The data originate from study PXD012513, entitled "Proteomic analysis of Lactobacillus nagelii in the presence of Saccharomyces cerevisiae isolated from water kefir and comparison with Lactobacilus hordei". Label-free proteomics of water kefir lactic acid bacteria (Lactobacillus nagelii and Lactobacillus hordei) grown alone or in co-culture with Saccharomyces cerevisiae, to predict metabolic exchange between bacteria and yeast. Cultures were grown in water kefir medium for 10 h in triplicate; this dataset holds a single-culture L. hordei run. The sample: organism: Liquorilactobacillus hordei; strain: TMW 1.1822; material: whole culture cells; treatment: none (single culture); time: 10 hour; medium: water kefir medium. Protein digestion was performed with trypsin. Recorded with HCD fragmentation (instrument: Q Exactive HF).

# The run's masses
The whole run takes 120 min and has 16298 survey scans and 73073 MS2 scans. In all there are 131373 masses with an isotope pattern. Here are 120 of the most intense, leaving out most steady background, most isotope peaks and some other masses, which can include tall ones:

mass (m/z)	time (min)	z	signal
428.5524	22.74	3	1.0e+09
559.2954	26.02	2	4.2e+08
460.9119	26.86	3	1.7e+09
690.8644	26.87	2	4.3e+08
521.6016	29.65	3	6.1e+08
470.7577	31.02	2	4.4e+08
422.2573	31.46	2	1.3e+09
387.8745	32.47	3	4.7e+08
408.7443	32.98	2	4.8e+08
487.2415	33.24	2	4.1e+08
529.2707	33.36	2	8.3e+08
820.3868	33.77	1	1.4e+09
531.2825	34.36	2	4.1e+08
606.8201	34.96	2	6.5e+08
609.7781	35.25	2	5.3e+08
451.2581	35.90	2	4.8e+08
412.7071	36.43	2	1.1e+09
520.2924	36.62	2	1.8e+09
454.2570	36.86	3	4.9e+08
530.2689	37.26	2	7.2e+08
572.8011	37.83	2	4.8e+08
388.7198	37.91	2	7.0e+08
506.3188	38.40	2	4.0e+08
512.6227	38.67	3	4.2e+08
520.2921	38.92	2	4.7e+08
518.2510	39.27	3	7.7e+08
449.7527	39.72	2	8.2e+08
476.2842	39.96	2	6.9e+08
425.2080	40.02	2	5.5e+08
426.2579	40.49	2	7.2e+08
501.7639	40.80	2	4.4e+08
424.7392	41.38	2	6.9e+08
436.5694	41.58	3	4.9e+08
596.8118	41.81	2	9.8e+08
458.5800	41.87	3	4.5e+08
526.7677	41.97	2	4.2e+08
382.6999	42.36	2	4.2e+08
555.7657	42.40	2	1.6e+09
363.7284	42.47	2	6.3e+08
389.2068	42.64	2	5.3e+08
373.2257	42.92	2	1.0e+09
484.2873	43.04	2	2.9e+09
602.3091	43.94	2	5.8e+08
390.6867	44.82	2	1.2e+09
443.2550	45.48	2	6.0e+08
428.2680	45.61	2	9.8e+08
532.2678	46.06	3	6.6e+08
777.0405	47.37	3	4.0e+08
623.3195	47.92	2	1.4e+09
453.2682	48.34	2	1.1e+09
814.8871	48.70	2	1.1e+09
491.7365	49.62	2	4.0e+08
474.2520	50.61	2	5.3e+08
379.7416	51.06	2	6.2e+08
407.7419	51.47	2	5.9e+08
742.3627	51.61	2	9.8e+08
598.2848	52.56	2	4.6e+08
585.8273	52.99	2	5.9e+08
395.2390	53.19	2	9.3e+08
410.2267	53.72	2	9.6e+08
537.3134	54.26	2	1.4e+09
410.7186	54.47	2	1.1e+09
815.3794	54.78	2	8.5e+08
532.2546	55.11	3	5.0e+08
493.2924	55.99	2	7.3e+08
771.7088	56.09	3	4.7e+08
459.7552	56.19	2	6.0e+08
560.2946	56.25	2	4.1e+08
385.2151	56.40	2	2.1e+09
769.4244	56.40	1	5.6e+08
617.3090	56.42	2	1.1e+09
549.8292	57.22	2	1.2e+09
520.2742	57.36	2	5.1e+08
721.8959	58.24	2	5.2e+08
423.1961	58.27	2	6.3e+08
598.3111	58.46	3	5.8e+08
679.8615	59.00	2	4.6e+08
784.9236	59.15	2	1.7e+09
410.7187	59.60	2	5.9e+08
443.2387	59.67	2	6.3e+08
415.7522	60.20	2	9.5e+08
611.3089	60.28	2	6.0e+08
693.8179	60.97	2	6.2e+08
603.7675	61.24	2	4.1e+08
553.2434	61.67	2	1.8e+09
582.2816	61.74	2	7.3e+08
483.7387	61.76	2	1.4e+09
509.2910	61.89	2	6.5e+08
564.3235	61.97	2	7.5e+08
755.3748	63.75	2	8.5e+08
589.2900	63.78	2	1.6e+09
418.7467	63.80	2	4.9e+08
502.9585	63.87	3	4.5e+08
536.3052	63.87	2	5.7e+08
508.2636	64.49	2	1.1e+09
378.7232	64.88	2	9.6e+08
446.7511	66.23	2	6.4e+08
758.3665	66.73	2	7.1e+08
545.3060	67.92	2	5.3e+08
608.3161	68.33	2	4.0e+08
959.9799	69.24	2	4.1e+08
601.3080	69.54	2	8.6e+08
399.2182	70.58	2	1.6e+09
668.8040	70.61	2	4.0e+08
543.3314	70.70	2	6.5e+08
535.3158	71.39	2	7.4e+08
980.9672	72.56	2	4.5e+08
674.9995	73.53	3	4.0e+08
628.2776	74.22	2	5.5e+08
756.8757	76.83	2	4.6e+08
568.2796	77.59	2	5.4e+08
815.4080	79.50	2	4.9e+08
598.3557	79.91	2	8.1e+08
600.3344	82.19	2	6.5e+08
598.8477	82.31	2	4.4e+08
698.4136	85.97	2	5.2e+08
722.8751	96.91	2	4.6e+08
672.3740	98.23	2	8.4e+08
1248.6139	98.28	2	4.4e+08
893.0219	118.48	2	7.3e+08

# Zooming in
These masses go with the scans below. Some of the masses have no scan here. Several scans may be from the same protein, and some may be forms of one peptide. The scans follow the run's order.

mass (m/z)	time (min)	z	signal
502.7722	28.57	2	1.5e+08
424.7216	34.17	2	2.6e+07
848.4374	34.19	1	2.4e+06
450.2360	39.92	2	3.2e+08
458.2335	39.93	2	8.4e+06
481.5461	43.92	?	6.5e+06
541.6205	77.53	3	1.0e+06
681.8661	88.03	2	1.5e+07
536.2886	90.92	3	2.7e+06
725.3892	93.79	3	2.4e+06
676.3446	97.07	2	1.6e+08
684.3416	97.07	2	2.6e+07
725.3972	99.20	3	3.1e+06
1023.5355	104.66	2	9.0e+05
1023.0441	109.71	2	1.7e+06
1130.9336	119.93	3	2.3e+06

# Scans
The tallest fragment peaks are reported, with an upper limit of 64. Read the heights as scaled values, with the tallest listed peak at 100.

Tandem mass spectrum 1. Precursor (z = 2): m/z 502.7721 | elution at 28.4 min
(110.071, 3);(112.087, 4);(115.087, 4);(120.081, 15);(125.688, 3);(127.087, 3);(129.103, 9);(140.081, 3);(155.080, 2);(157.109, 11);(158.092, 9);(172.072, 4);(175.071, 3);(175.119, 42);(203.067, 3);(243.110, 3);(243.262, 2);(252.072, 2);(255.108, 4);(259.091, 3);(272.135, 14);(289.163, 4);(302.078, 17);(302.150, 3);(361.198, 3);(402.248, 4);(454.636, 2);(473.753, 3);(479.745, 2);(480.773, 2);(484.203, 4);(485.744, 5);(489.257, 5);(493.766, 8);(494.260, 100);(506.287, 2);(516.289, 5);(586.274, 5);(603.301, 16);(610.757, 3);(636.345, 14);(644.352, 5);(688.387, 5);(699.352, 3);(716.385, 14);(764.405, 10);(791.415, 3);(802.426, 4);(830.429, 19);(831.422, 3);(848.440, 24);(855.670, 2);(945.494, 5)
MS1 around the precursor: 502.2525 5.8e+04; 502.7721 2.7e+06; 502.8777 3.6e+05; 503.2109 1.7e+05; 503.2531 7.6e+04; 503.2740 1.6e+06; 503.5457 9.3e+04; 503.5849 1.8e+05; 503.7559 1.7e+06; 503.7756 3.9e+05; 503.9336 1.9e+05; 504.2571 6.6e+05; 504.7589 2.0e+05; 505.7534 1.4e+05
Assigned peaks: precursor-NH3²⁺ (494.260); y1 (175.119); y7 (848.440); b7 (830.429); b5 (603.301); immonium F (120.081); b6 (716.385); y2-NH3 (272.135); y1-H2O (157.109); y1-NH3 (158.092); precursor-H2O²⁺ (493.766); a6 (688.387); b4 (489.257); y4 (516.289); y5 (644.352); b5-NH3 (586.274); immonium R-NH3 (112.087); y2 (289.163); y3 (402.248); y7-NH3 (831.422); b5²⁺ (302.150); y6 (791.415); b6-NH3 (699.352); internal-QN (243.110); b3 (361.198)
Call: RGFQNINR (almost certain)
From: Large ribosomal subunit protein uL15 (rplO, A0A3Q8CL72, Liquorilactobacillus hordei)

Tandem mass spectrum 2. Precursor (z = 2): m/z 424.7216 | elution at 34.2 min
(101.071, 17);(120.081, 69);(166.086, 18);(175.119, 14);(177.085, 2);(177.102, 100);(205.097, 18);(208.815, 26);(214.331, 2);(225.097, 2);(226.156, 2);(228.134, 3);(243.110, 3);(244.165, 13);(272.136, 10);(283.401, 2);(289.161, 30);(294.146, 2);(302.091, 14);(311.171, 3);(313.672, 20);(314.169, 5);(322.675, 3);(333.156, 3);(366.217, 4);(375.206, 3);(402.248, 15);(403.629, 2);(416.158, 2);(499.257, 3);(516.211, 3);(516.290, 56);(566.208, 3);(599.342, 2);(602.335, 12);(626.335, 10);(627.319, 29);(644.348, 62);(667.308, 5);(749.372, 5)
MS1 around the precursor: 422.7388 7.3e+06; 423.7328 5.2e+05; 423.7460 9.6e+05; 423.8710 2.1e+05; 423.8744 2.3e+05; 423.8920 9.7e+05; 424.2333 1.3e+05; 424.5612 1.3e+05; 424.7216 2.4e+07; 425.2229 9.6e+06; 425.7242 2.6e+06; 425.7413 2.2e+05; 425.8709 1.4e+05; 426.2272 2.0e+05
Against scan 1, this peptide measures about 156.10 Da lighter. Shared peaks include scan 1's y1, y2, y3, y4 and y5. Moved by the same mass: that scan's b3 to 205.097 (b2 here), b4 to 333.156 (b3 here).
Assigned peaks: a2 (177.102); immonium F (120.081); y5 (644.348); y4 (516.290); y2 (289.161); y5-NH3 (627.319); b2 (205.097); immonium Q (101.071); y3 (402.248); y1 (175.119); y2-NH3 (272.136); b3 (333.156); internal-NI (228.134); y5²⁺ (322.675); internal-QN (243.110); y4-NH3 (499.257)
Call: GFQNINR (almost certain)
From: Large ribosomal subunit protein uL15 (rplO, A0A3Q8CL72, Liquorilactobacillus hordei)

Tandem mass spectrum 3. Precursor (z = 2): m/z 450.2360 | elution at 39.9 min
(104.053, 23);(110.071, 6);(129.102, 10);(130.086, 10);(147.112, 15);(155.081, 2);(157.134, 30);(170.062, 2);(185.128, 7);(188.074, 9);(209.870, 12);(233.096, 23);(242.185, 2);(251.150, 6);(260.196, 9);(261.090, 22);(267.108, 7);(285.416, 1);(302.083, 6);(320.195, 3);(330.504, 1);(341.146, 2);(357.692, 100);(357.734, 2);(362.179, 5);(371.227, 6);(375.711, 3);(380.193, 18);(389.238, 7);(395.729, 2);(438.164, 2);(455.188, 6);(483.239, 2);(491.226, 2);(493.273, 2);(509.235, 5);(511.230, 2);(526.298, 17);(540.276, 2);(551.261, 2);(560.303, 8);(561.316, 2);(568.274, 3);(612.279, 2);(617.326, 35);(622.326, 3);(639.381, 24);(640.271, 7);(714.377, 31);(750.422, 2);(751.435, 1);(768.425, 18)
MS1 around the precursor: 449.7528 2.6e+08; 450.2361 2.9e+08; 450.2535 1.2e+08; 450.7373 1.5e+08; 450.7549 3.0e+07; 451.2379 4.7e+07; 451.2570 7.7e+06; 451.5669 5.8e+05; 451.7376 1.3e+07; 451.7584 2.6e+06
Assigned peaks: y5 (639.381); immonium M (104.053); a2 (233.096); b2 (261.090); y6 (768.425); internal-ELH (380.193); y4 (526.298); y1 (147.112); y1-H2O (129.102); y1-NH3 (130.086); y2 (260.196); b5 (640.271); y3 (389.238); immonium H (110.071); y3-H2O (371.227); internal-ELHE (509.235); internal-ELH-H2O (362.179); y5²⁺ (320.195); y6-H2O²⁺ (375.711); a5 (612.279); internal-LHEL (493.273); y2-H2O (242.185); a4 (483.239); b4 (511.230)
Call: MELHELK (almost certain)
From: Large ribosomal subunit protein uL15 (rplO, A0A3Q8CL72, Liquorilactobacillus hordei)

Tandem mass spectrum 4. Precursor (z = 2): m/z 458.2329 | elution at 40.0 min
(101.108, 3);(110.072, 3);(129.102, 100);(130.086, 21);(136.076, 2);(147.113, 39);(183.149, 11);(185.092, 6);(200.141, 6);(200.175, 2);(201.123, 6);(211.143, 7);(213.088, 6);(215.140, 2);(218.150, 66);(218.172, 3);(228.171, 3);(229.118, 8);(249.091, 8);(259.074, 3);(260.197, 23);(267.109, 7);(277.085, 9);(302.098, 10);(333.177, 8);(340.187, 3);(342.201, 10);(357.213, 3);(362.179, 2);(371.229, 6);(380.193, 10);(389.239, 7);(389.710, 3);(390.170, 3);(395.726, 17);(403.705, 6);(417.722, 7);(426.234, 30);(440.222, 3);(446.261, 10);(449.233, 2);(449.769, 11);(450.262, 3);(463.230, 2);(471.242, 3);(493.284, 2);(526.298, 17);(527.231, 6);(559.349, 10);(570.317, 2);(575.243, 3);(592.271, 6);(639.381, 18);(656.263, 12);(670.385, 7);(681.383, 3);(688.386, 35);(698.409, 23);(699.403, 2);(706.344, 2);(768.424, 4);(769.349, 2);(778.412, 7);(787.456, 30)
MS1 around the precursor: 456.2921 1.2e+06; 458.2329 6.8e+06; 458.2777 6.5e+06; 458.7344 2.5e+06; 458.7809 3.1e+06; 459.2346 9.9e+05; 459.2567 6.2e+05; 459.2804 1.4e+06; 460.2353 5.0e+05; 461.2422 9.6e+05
Against scan 3, this peptide measures about 15.99 Da heavier. The peaks in common include that scan's y1, y2, y3, y4, y5 and y6. Shifted by that mass: that scan's b2 to 277.085, b4 to 527.231.
Assigned peaks: y1-H2O (129.102); y1 (147.113); precursor-CH4SO²⁺ (426.234); y2 (260.197); y1-NH3 (130.086); y5 (639.381); y4 (526.298); internal-ELH (380.193); b2 (277.085); a2 (249.091); y3 (389.239); b5-CH4SO (592.271); b4 (527.231); y3-H2O (371.229); b2-CH4SO (213.088); y6 (768.424); immonium K (101.108); immonium H (110.072); b2-H2O (259.074); b3 (390.170); precursor-H2O²⁺ (449.233); b4-CH4SO (463.230); b6 (769.349)
Call: M(ox)ELHELK (almost certain)
From: Large ribosomal subunit protein uL15 (rplO, A0A3Q8CL72, Liquorilactobacillus hordei)
Probably co-isolated: KVEILDAK, 2+, precursor 458.28. Ions: y2 (218.150); b2 (228.171); y3 (333.177); b3 (357.213); y4 (446.261); y5 (559.349); y6 (688.386); b6 (698.409); y7 (787.456)

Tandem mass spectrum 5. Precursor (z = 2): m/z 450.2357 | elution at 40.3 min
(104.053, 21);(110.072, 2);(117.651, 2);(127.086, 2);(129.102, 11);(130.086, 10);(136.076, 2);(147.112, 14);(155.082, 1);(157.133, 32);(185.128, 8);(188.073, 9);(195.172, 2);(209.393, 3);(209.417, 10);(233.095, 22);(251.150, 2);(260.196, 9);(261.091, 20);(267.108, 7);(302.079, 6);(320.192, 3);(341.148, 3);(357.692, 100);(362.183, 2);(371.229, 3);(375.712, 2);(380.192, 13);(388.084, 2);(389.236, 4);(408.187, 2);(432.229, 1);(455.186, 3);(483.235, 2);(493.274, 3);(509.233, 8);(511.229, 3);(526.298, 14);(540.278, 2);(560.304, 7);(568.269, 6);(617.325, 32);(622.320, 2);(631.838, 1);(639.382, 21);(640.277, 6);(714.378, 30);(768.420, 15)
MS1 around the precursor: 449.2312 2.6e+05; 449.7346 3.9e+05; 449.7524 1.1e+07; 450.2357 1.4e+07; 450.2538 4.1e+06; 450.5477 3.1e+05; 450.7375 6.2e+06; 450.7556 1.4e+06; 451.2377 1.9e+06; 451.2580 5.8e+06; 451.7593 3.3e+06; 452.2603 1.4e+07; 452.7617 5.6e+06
Same precursor as scan 3 and at about the same time. Recurring here: that scan's b5, y1, y2, y3, y4, y5, y5²⁺ and y6.
Assigned peaks: a2 (233.095); immonium M (104.053); y5 (639.382); b2 (261.091); y6 (768.420); y4 (526.298); y1 (147.112); internal-ELH (380.192); y1-H2O (129.102); y1-NH3 (130.086); y2 (260.196); internal-ELHE (509.233); b5 (640.277); y3 (389.236); y3-H2O (371.229); internal-LHEL (493.274); b4 (511.229); y5²⁺ (320.192); y6-H2O²⁺ (375.712); internal-ELH-H2O (362.183); immonium H (110.072); a4 (483.235)
Call: MELHELK (almost certain)
From: Large ribosomal subunit protein uL15 (rplO, A0A3Q8CL72, Liquorilactobacillus hordei)

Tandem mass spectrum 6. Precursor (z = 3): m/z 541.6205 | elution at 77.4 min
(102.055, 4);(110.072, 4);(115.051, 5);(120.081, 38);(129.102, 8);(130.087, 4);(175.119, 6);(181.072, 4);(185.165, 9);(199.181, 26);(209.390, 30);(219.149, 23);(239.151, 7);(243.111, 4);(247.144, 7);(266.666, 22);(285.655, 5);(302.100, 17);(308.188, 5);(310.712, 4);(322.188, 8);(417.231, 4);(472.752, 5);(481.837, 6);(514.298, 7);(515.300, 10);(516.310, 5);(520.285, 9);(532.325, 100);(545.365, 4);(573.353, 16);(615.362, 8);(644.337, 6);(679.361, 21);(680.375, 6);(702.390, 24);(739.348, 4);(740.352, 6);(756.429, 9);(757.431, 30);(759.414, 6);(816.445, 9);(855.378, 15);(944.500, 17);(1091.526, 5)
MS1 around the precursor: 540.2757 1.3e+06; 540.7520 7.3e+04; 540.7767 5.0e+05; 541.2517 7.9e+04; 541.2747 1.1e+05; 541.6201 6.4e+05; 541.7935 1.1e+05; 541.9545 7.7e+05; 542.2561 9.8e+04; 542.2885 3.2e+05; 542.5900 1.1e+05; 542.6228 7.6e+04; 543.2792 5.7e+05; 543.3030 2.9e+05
Assigned peaks: y4 (532.325); b2-NH3²⁺ (120.081); b6 (702.390); y4²⁺ (266.666); y5 (679.361); b9 (944.500); b5 (573.353); y4-NH3 (515.300); precursor-CH4SO³⁺ (520.285); b8 (816.445); y2 (322.188); y5-CH4SO (615.362); b2-NH3 (239.151); y1 (175.119); b7 (759.414); b9²⁺ (472.752); b10 (1091.526); internal-GG (115.051); internal-GGQ (243.111); immonium E (102.055)
Call: VRLGFEGGQM(ox)PLFR (almost certain)
From: Large ribosomal subunit protein uL15 (rplO, A0A3Q8CL72, Liquorilactobacillus hordei)

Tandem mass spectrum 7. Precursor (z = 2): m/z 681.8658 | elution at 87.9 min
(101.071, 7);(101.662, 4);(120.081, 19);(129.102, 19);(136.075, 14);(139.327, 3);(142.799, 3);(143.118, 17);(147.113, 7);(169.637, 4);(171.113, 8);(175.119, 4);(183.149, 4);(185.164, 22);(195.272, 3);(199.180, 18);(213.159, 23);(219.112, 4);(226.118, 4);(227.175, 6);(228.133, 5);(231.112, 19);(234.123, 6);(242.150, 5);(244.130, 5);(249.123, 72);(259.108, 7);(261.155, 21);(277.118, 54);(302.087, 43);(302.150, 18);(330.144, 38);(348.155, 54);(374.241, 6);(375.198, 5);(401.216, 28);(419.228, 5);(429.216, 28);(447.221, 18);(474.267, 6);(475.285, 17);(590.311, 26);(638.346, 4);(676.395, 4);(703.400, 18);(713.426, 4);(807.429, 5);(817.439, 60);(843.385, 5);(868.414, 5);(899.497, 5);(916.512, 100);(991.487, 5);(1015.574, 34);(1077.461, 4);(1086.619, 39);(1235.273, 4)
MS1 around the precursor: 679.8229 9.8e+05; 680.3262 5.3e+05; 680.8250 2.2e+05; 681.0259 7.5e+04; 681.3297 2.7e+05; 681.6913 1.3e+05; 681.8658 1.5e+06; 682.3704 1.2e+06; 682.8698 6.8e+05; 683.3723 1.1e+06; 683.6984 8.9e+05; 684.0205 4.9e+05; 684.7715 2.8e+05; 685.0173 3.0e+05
Assigned peaks: y8 (916.512); a2 (249.123); y7 (817.439); b3 (348.155); b2 (277.118); y10 (1086.619); b3-H2O (330.144); y9 (1015.574); b4-H2O (429.216); y5 (590.311); y2 (261.155); immonium F (120.081); y1-H2O (129.102); b4 (447.221); y6 (703.400); internal-AV-CO (143.118); y4 (475.285); internal-AV (171.113); b2-H2O (259.108); y1 (147.113); y3 (374.241); y2-NH3 (244.130); a4 (419.228); y8-NH3 (899.497); internal-NL (228.133); internal-FA (219.112)
Call: EFAVVNLDTLNK (almost certain)
From: Large ribosomal subunit protein uL15 (rplO, A0A3Q8CL72, Liquorilactobacillus hordei)

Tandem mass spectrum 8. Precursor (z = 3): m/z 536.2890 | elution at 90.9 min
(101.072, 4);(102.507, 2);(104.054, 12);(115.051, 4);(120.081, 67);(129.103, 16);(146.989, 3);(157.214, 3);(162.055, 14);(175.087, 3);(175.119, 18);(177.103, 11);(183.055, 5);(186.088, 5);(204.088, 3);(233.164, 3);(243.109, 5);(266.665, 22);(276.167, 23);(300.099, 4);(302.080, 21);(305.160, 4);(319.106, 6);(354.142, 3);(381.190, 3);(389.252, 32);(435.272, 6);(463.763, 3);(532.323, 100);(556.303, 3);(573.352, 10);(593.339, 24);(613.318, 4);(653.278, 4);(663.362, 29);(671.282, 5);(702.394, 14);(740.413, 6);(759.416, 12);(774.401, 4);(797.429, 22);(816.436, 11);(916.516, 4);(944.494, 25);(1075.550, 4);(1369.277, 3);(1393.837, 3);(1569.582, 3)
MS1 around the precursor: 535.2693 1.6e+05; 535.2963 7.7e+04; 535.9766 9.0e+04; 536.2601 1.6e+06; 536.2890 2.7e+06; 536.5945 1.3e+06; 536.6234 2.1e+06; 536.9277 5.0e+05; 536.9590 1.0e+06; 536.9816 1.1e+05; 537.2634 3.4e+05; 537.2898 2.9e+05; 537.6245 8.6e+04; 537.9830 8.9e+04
Against scan 6, this peptide measures about 15.99 Da lighter. Recurring here: that scan's b5, b6, b7, b8, b9, y1, y4 and y4²⁺. Shifted by that mass: scan 6's y5 to 663.362.
Assigned peaks: y4 (532.323); b2-NH3²⁺ (120.081); y5 (663.362); b9 (944.494); y4²⁺ (266.665); y1 (175.119); b6 (702.394); immonium M (104.054); b7 (759.416); b8 (816.436); b5 (573.352); y3 (435.272); internal-GGQ (243.109); internal-GQ (186.088); immonium Q (101.072); internal-GG (115.051); y2-NH3 (305.160); y6-NH3 (774.401)
Call: VRLGFEGGQMPLFR (almost certain)
From: Large ribosomal subunit protein uL15 (rplO, A0A3Q8CL72, Liquorilactobacillus hordei)

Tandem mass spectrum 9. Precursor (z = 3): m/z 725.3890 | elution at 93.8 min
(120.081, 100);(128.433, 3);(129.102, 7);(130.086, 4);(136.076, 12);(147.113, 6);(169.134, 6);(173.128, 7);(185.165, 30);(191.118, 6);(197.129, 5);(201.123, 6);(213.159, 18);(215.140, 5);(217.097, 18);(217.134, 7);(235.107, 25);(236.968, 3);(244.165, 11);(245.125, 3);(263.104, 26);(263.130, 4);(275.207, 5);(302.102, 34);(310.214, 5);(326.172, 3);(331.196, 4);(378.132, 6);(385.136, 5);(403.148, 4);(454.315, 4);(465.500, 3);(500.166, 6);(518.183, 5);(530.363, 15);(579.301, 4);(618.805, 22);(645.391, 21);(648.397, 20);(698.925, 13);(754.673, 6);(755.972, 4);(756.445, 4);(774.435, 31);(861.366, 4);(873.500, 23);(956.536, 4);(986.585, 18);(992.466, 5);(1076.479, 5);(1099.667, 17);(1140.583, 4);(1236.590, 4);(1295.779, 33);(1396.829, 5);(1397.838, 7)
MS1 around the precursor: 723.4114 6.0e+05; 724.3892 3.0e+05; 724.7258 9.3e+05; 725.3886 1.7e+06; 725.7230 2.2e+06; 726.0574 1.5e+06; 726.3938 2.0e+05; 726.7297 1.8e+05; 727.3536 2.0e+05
Assigned peaks: immonium F (120.081); y12 (1295.779); y7 (774.435); internal-VL-CO (185.165); b2 (263.104); a2 (235.107); y8 (873.500); y6 (645.391); y12²⁺ (648.397); internal-VL (213.159); y9 (986.585); y10 (1099.667); y5 (530.363); y13²⁺ (698.925); y13 13C (1397.838); y1-H2O (129.102); y1 (147.113); internal-PV-CO (169.134); b3 (378.132); y2 (275.207); y13 (1396.829); internal-IT (215.140); internal-PVL (310.214); internal-PV (197.129); b5-H2O (518.183); y18²⁺ (956.536); y1-NH3 (130.086); b8-H2O (861.366); internal-DGTE (403.148)
Call: FDDGTEITPVLLVEN(deam)GVVKK (almost certain)
From: Large ribosomal subunit protein uL15 (rplO, A0A3Q8CL72, Liquorilactobacillus hordei)

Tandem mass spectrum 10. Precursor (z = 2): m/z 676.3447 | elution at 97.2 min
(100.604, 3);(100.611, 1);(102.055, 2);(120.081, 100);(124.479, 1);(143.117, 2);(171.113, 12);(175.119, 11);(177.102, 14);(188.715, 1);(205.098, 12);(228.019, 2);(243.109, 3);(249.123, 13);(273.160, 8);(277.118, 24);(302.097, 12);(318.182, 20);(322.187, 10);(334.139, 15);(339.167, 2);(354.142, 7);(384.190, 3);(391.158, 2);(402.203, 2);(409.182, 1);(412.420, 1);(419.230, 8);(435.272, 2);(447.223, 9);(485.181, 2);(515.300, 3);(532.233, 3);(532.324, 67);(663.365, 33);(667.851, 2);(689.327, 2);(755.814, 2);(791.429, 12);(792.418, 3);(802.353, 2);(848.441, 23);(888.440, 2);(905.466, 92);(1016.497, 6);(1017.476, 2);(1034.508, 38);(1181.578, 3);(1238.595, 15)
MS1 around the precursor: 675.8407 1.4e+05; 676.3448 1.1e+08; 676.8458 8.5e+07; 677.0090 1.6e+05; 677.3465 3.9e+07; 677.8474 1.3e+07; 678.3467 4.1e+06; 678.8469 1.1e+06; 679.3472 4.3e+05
Against scan 8, this peptide measures about 255.17 Da lighter. The peaks in common include that scan's y1, y3, y4 and y5. Shifted by that mass: that scan's b5 to 318.182 (b3 here), b6 to 447.223 (b4 here), b9 to 689.327 (b7 here).
Assigned peaks: immonium F (120.081); y8 (905.466); y4 (532.324); y9 (1034.508); y5 (663.365); internal-FE (277.118); y7 (848.441); b3 (318.182); y11 (1238.595); internal-GFE (334.139); internal-GF-CO (177.102); internal-FE-CO (249.123); y6 (791.429); internal-GF (205.098); b2 (171.113); y1 (175.119); y2 (322.187); b4 (447.223); a4 (419.230); y9-H2O (1016.497); y10 (1181.578); y4-NH3 (515.300); internal-GGQ (243.109); internal-GFEG (391.158); y9-NH3 (1017.476); y3 (435.272); b8-H2O (802.353); y8-NH3 (888.440); b7 (689.327); immonium E (102.055); a2 (143.117)
Call: LGFEGGQMPLFR (almost certain)
From: Large ribosomal subunit protein uL15 (rplO, A0A3Q8CL72, Liquorilactobacillus hordei)

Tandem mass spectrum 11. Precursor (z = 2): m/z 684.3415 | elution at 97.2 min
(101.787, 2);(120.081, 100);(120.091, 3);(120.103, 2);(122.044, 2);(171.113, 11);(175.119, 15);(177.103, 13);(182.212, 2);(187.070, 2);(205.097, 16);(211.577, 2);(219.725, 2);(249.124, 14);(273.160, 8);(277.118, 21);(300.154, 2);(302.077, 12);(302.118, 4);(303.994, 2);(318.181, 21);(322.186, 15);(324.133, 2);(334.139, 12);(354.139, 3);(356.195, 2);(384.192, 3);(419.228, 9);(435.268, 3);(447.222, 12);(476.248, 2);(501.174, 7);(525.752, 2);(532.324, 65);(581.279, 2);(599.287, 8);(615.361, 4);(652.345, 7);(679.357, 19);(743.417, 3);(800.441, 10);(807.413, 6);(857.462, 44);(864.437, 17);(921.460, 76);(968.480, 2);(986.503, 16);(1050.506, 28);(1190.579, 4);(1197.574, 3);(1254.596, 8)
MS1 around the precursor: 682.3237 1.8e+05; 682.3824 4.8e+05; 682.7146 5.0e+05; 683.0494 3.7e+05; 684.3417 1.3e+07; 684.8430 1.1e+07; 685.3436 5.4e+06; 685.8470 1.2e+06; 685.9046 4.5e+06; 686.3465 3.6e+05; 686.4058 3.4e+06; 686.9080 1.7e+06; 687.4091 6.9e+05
Relative to scan 10, the neutral mass is about 15.99 Da heavier. The peaks in common include that scan's b2, b3, b4, y1, y2, y3 and y4. Moved by the same mass: that scan's y5 to 679.357, y6 to 807.413, y7 to 864.437, y8 to 921.460, y9 to 1050.506.
Assigned peaks: immonium F (120.081); y8 (921.460); y4 (532.324); y8-CH4SO (857.462); y9 (1050.506); internal-FE (277.118); b3 (318.181); y5 (679.357); y7 (864.437); y9-CH4SO (986.503); internal-GF (205.097); y2 (322.186); y1 (175.119); internal-FE-CO (249.124); internal-GF-CO (177.103); internal-GFE (334.139); b4 (447.222); b2 (171.113); y7-CH4SO (800.441); a4 (419.228); y11 (1254.596); y10²⁺ (599.287); precursor-CH4SO²⁺ (652.345); y6 (807.413); y5-CH4SO (615.361); y10 (1197.574); y3 (435.268); y6-CH4SO (743.417); y9²⁺ (525.752); internal-EG (187.070)
Call: LGFEGGQM(ox)PLFR (almost certain)
From: Large ribosomal subunit protein uL15 (rplO, A0A3Q8CL72, Liquorilactobacillus hordei)

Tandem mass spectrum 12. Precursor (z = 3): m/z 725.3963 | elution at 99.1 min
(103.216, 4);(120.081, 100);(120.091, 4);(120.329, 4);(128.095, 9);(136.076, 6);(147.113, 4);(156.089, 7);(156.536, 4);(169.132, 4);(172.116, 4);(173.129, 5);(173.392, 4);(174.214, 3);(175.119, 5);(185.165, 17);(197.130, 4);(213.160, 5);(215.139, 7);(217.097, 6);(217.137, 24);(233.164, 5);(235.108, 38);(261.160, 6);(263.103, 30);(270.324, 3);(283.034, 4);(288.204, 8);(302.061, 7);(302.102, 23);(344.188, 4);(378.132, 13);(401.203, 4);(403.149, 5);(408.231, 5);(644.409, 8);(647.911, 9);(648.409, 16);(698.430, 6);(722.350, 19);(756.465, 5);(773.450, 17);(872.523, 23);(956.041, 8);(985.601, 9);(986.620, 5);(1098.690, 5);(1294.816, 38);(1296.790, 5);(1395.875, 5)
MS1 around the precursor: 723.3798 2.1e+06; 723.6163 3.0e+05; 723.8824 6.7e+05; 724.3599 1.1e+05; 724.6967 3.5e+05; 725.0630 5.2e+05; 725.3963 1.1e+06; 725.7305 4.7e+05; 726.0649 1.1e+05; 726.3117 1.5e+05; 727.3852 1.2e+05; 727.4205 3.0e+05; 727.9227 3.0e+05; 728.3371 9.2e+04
Assigned peaks: immonium F (120.081); a2 (235.108); y12 (1294.816); b2 (263.103); y8 (872.523); y7 (773.450); internal-VL-CO (185.165); y12²⁺ 13C (648.409); b3 (378.132); y9 (985.601); y12²⁺ (647.911); y18²⁺ (956.041); y6 (644.409); internal-IT (215.139); y13²⁺ (698.430); internal-DGTE (403.149); y13 (1395.875); y10 (1098.690); internal-VL (213.160); internal-PV (197.130); internal-GTEI (401.203); internal-PV-CO (169.132); y1 (147.113)
Call: FDDGTEITPVLLVENGVVKK picked at isotope +1 (almost certain)
From: Large ribosomal subunit protein uL15 (rplO, A0A3Q8CL72, Liquorilactobacillus hordei)

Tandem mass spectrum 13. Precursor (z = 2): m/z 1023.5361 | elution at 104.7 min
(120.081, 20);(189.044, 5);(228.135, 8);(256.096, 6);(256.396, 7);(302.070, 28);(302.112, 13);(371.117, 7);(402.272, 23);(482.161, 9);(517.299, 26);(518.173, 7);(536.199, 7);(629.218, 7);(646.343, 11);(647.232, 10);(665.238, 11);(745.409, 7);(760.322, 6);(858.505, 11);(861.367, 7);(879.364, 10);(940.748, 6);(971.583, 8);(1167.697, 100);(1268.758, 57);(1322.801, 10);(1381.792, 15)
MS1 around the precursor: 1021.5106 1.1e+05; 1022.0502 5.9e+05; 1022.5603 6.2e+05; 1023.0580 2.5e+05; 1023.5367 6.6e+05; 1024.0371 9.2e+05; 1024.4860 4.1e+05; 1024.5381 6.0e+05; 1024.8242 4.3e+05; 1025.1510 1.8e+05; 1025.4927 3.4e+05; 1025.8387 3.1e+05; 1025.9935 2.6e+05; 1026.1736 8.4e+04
Relative to scan 9, this peptide measures about 128.09 Da lighter. Moved by the same mass: that scan's y5 to 402.272 (y4 here), y6 to 517.299 (y5 here), y7 to 646.343 (y6 here), y8 to 745.409 (y7 here), y9 to 858.505 (y8 here).
Assigned peaks: y11 (1167.697); y12 (1268.758); y5 (517.299); y4 (402.272); immonium F (120.081); b6 (665.238); y8 (858.505); y6 (646.343); b6-H2O (647.232); b8 (879.364); y9 (971.583); b5 (536.199); y7 (745.409); b8-H2O (861.367); b7-H2O (760.322)
Call: FDDGTEITPVLLVEN(deam)GVVK (almost certain)
From: Large ribosomal subunit protein uL15 (rplO, A0A3Q8CL72, Liquorilactobacillus hordei)

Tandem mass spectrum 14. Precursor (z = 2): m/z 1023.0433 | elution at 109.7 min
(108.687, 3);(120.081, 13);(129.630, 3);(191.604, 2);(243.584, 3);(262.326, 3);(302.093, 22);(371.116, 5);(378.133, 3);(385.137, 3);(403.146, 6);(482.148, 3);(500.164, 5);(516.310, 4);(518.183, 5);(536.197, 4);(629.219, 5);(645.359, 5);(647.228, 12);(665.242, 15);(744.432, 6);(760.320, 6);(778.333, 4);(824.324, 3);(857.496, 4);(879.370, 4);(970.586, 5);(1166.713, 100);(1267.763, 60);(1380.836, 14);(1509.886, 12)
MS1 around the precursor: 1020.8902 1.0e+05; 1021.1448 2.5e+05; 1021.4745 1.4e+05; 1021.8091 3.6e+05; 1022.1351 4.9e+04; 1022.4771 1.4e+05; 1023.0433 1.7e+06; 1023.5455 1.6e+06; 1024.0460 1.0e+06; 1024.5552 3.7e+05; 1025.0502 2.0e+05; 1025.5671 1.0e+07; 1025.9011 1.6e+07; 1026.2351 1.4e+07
Against scan 13, this peptide measures about 0.99 Da lighter. The peaks in common include that scan's b5, b6 and b8. Moved by the same mass: that scan's y5 to 516.310, y6 to 645.359, y7 to 744.432, y9 to 970.586, y11 to 1166.713.
Assigned peaks: y11 (1166.713); y12 (1267.763); b6 (665.242); y13 (1380.836); immonium F (120.081); y14 (1509.886); b6-H2O (647.228); internal-DGTE (403.146); b7-H2O (760.320); y7 (744.432); y9 (970.586); y6 (645.359); b5-H2O (518.183); b7 (778.333); b5 (536.197); y5 (516.310); y8 (857.496); b8 (879.370); b3 (378.133)
Call: FDDGTEITPVLLVENGVVK (almost certain)
From: Large ribosomal subunit protein uL15 (rplO, A0A3Q8CL72, Liquorilactobacillus hordei)

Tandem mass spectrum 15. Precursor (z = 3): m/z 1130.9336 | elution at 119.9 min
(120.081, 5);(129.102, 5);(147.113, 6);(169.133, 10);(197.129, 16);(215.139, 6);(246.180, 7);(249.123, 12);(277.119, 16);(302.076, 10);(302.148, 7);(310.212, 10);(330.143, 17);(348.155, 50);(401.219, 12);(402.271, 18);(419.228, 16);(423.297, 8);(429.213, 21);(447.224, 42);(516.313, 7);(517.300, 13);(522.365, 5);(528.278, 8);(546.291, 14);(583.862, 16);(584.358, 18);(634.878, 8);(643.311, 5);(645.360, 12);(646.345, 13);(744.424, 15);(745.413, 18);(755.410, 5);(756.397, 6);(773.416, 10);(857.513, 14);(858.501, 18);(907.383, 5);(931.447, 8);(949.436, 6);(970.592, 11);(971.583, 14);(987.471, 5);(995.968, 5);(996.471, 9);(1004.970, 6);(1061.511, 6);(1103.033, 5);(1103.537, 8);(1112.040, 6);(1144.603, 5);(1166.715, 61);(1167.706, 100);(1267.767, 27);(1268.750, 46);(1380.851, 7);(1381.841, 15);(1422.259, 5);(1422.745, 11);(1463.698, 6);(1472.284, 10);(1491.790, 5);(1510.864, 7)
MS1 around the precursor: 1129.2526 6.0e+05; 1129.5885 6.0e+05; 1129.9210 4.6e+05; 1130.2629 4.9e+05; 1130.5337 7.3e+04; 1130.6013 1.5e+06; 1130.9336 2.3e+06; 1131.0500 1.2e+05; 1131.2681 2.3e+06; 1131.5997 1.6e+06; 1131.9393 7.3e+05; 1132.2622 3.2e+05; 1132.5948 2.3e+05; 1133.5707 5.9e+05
Assigned peaks: y11 (1167.706); b3 (348.155); y12 (1268.750); b4 (447.224); b4-H2O (429.213); y4 (402.271); y7 (745.413); y8 (858.501); y11²⁺ (584.358); b3-H2O (330.143); b2 (277.119); a4 (419.228); internal-PV (197.129); y13 (1381.841); y9 (971.583); b5 (546.291); y5 (517.300); y6 (646.345); a2 (249.123); y26²⁺ (1422.745); internal-PVL (310.212); b7 (773.416); internal-PV-CO (169.133); y27²⁺ (1472.284); b18-NH3²⁺ (996.471); internal-PVLL (423.297); b17-H2O²⁺ (931.447); b20-NH3²⁺ (1103.537); b5-H2O (528.278); y12²⁺ (634.878); y14 (1510.864); y2 (246.180); b19²⁺ (1061.511); b18²⁺ (1004.970); b20²⁺ (1112.040); internal-TL (215.139); b7-NH3 (756.397); y1 (147.113); y1-H2O (129.102); b7-H2O (755.410); b13 (1491.790); immonium F (120.081); y21²⁺ (1144.603); b6-NH3 (643.311); b18-H2O²⁺ (995.968); internal-PVLLV (522.365); b20-H2O²⁺ (1103.033)
Call: EFAVVNLDTLNKFDDGTEITPVLLVEN(deam)GVVK picked at isotope +1 (highly likely)
From: Large ribosomal subunit protein uL15 (rplO, A0A3Q8CL72, Liquorilactobacillus hordei)

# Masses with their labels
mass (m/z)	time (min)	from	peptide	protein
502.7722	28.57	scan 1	RGFQNINR	rplO
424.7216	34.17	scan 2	GFQNINR	rplO
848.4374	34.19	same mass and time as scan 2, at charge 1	GFQNINR	rplO
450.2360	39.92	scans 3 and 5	MELHELK	rplO
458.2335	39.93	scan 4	M(ox)ELHELK	rplO
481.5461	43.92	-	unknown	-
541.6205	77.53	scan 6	VRLGFEGGQM(ox)PLFR	rplO
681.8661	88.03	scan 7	EFAVVNLDTLNK	rplO
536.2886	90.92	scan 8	VRLGFEGGQMPLFR	rplO
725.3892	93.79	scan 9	FDDGTEITPVLLVEN(deam)GVVKK	rplO
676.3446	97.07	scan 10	LGFEGGQMPLFR	rplO
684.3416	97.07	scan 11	LGFEGGQM(ox)PLFR	rplO
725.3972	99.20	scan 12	FDDGTEITPVLLVENGVVKK picked at isotope +1	rplO
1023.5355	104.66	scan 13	FDDGTEITPVLLVEN(deam)GVVK	rplO
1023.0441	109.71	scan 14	FDDGTEITPVLLVENGVVK	rplO
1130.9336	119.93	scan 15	EFAVVNLDTLNKFDDGTEITPVLLVEN(deam)GVVK picked at isotope +1	rplO

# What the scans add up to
- Scans 1, 2, 3, 4, 5, 6, 7, 8, 9, 10, 11, 12, 13, 14 and 15: 9 peptides of Large ribosomal subunit protein uL15 (rplO, A0A3Q8CL72, Liquorilactobacillus hordei). These scans cover residues 1-7, 44-57, 62-69 and 71-102 of its 144 residues.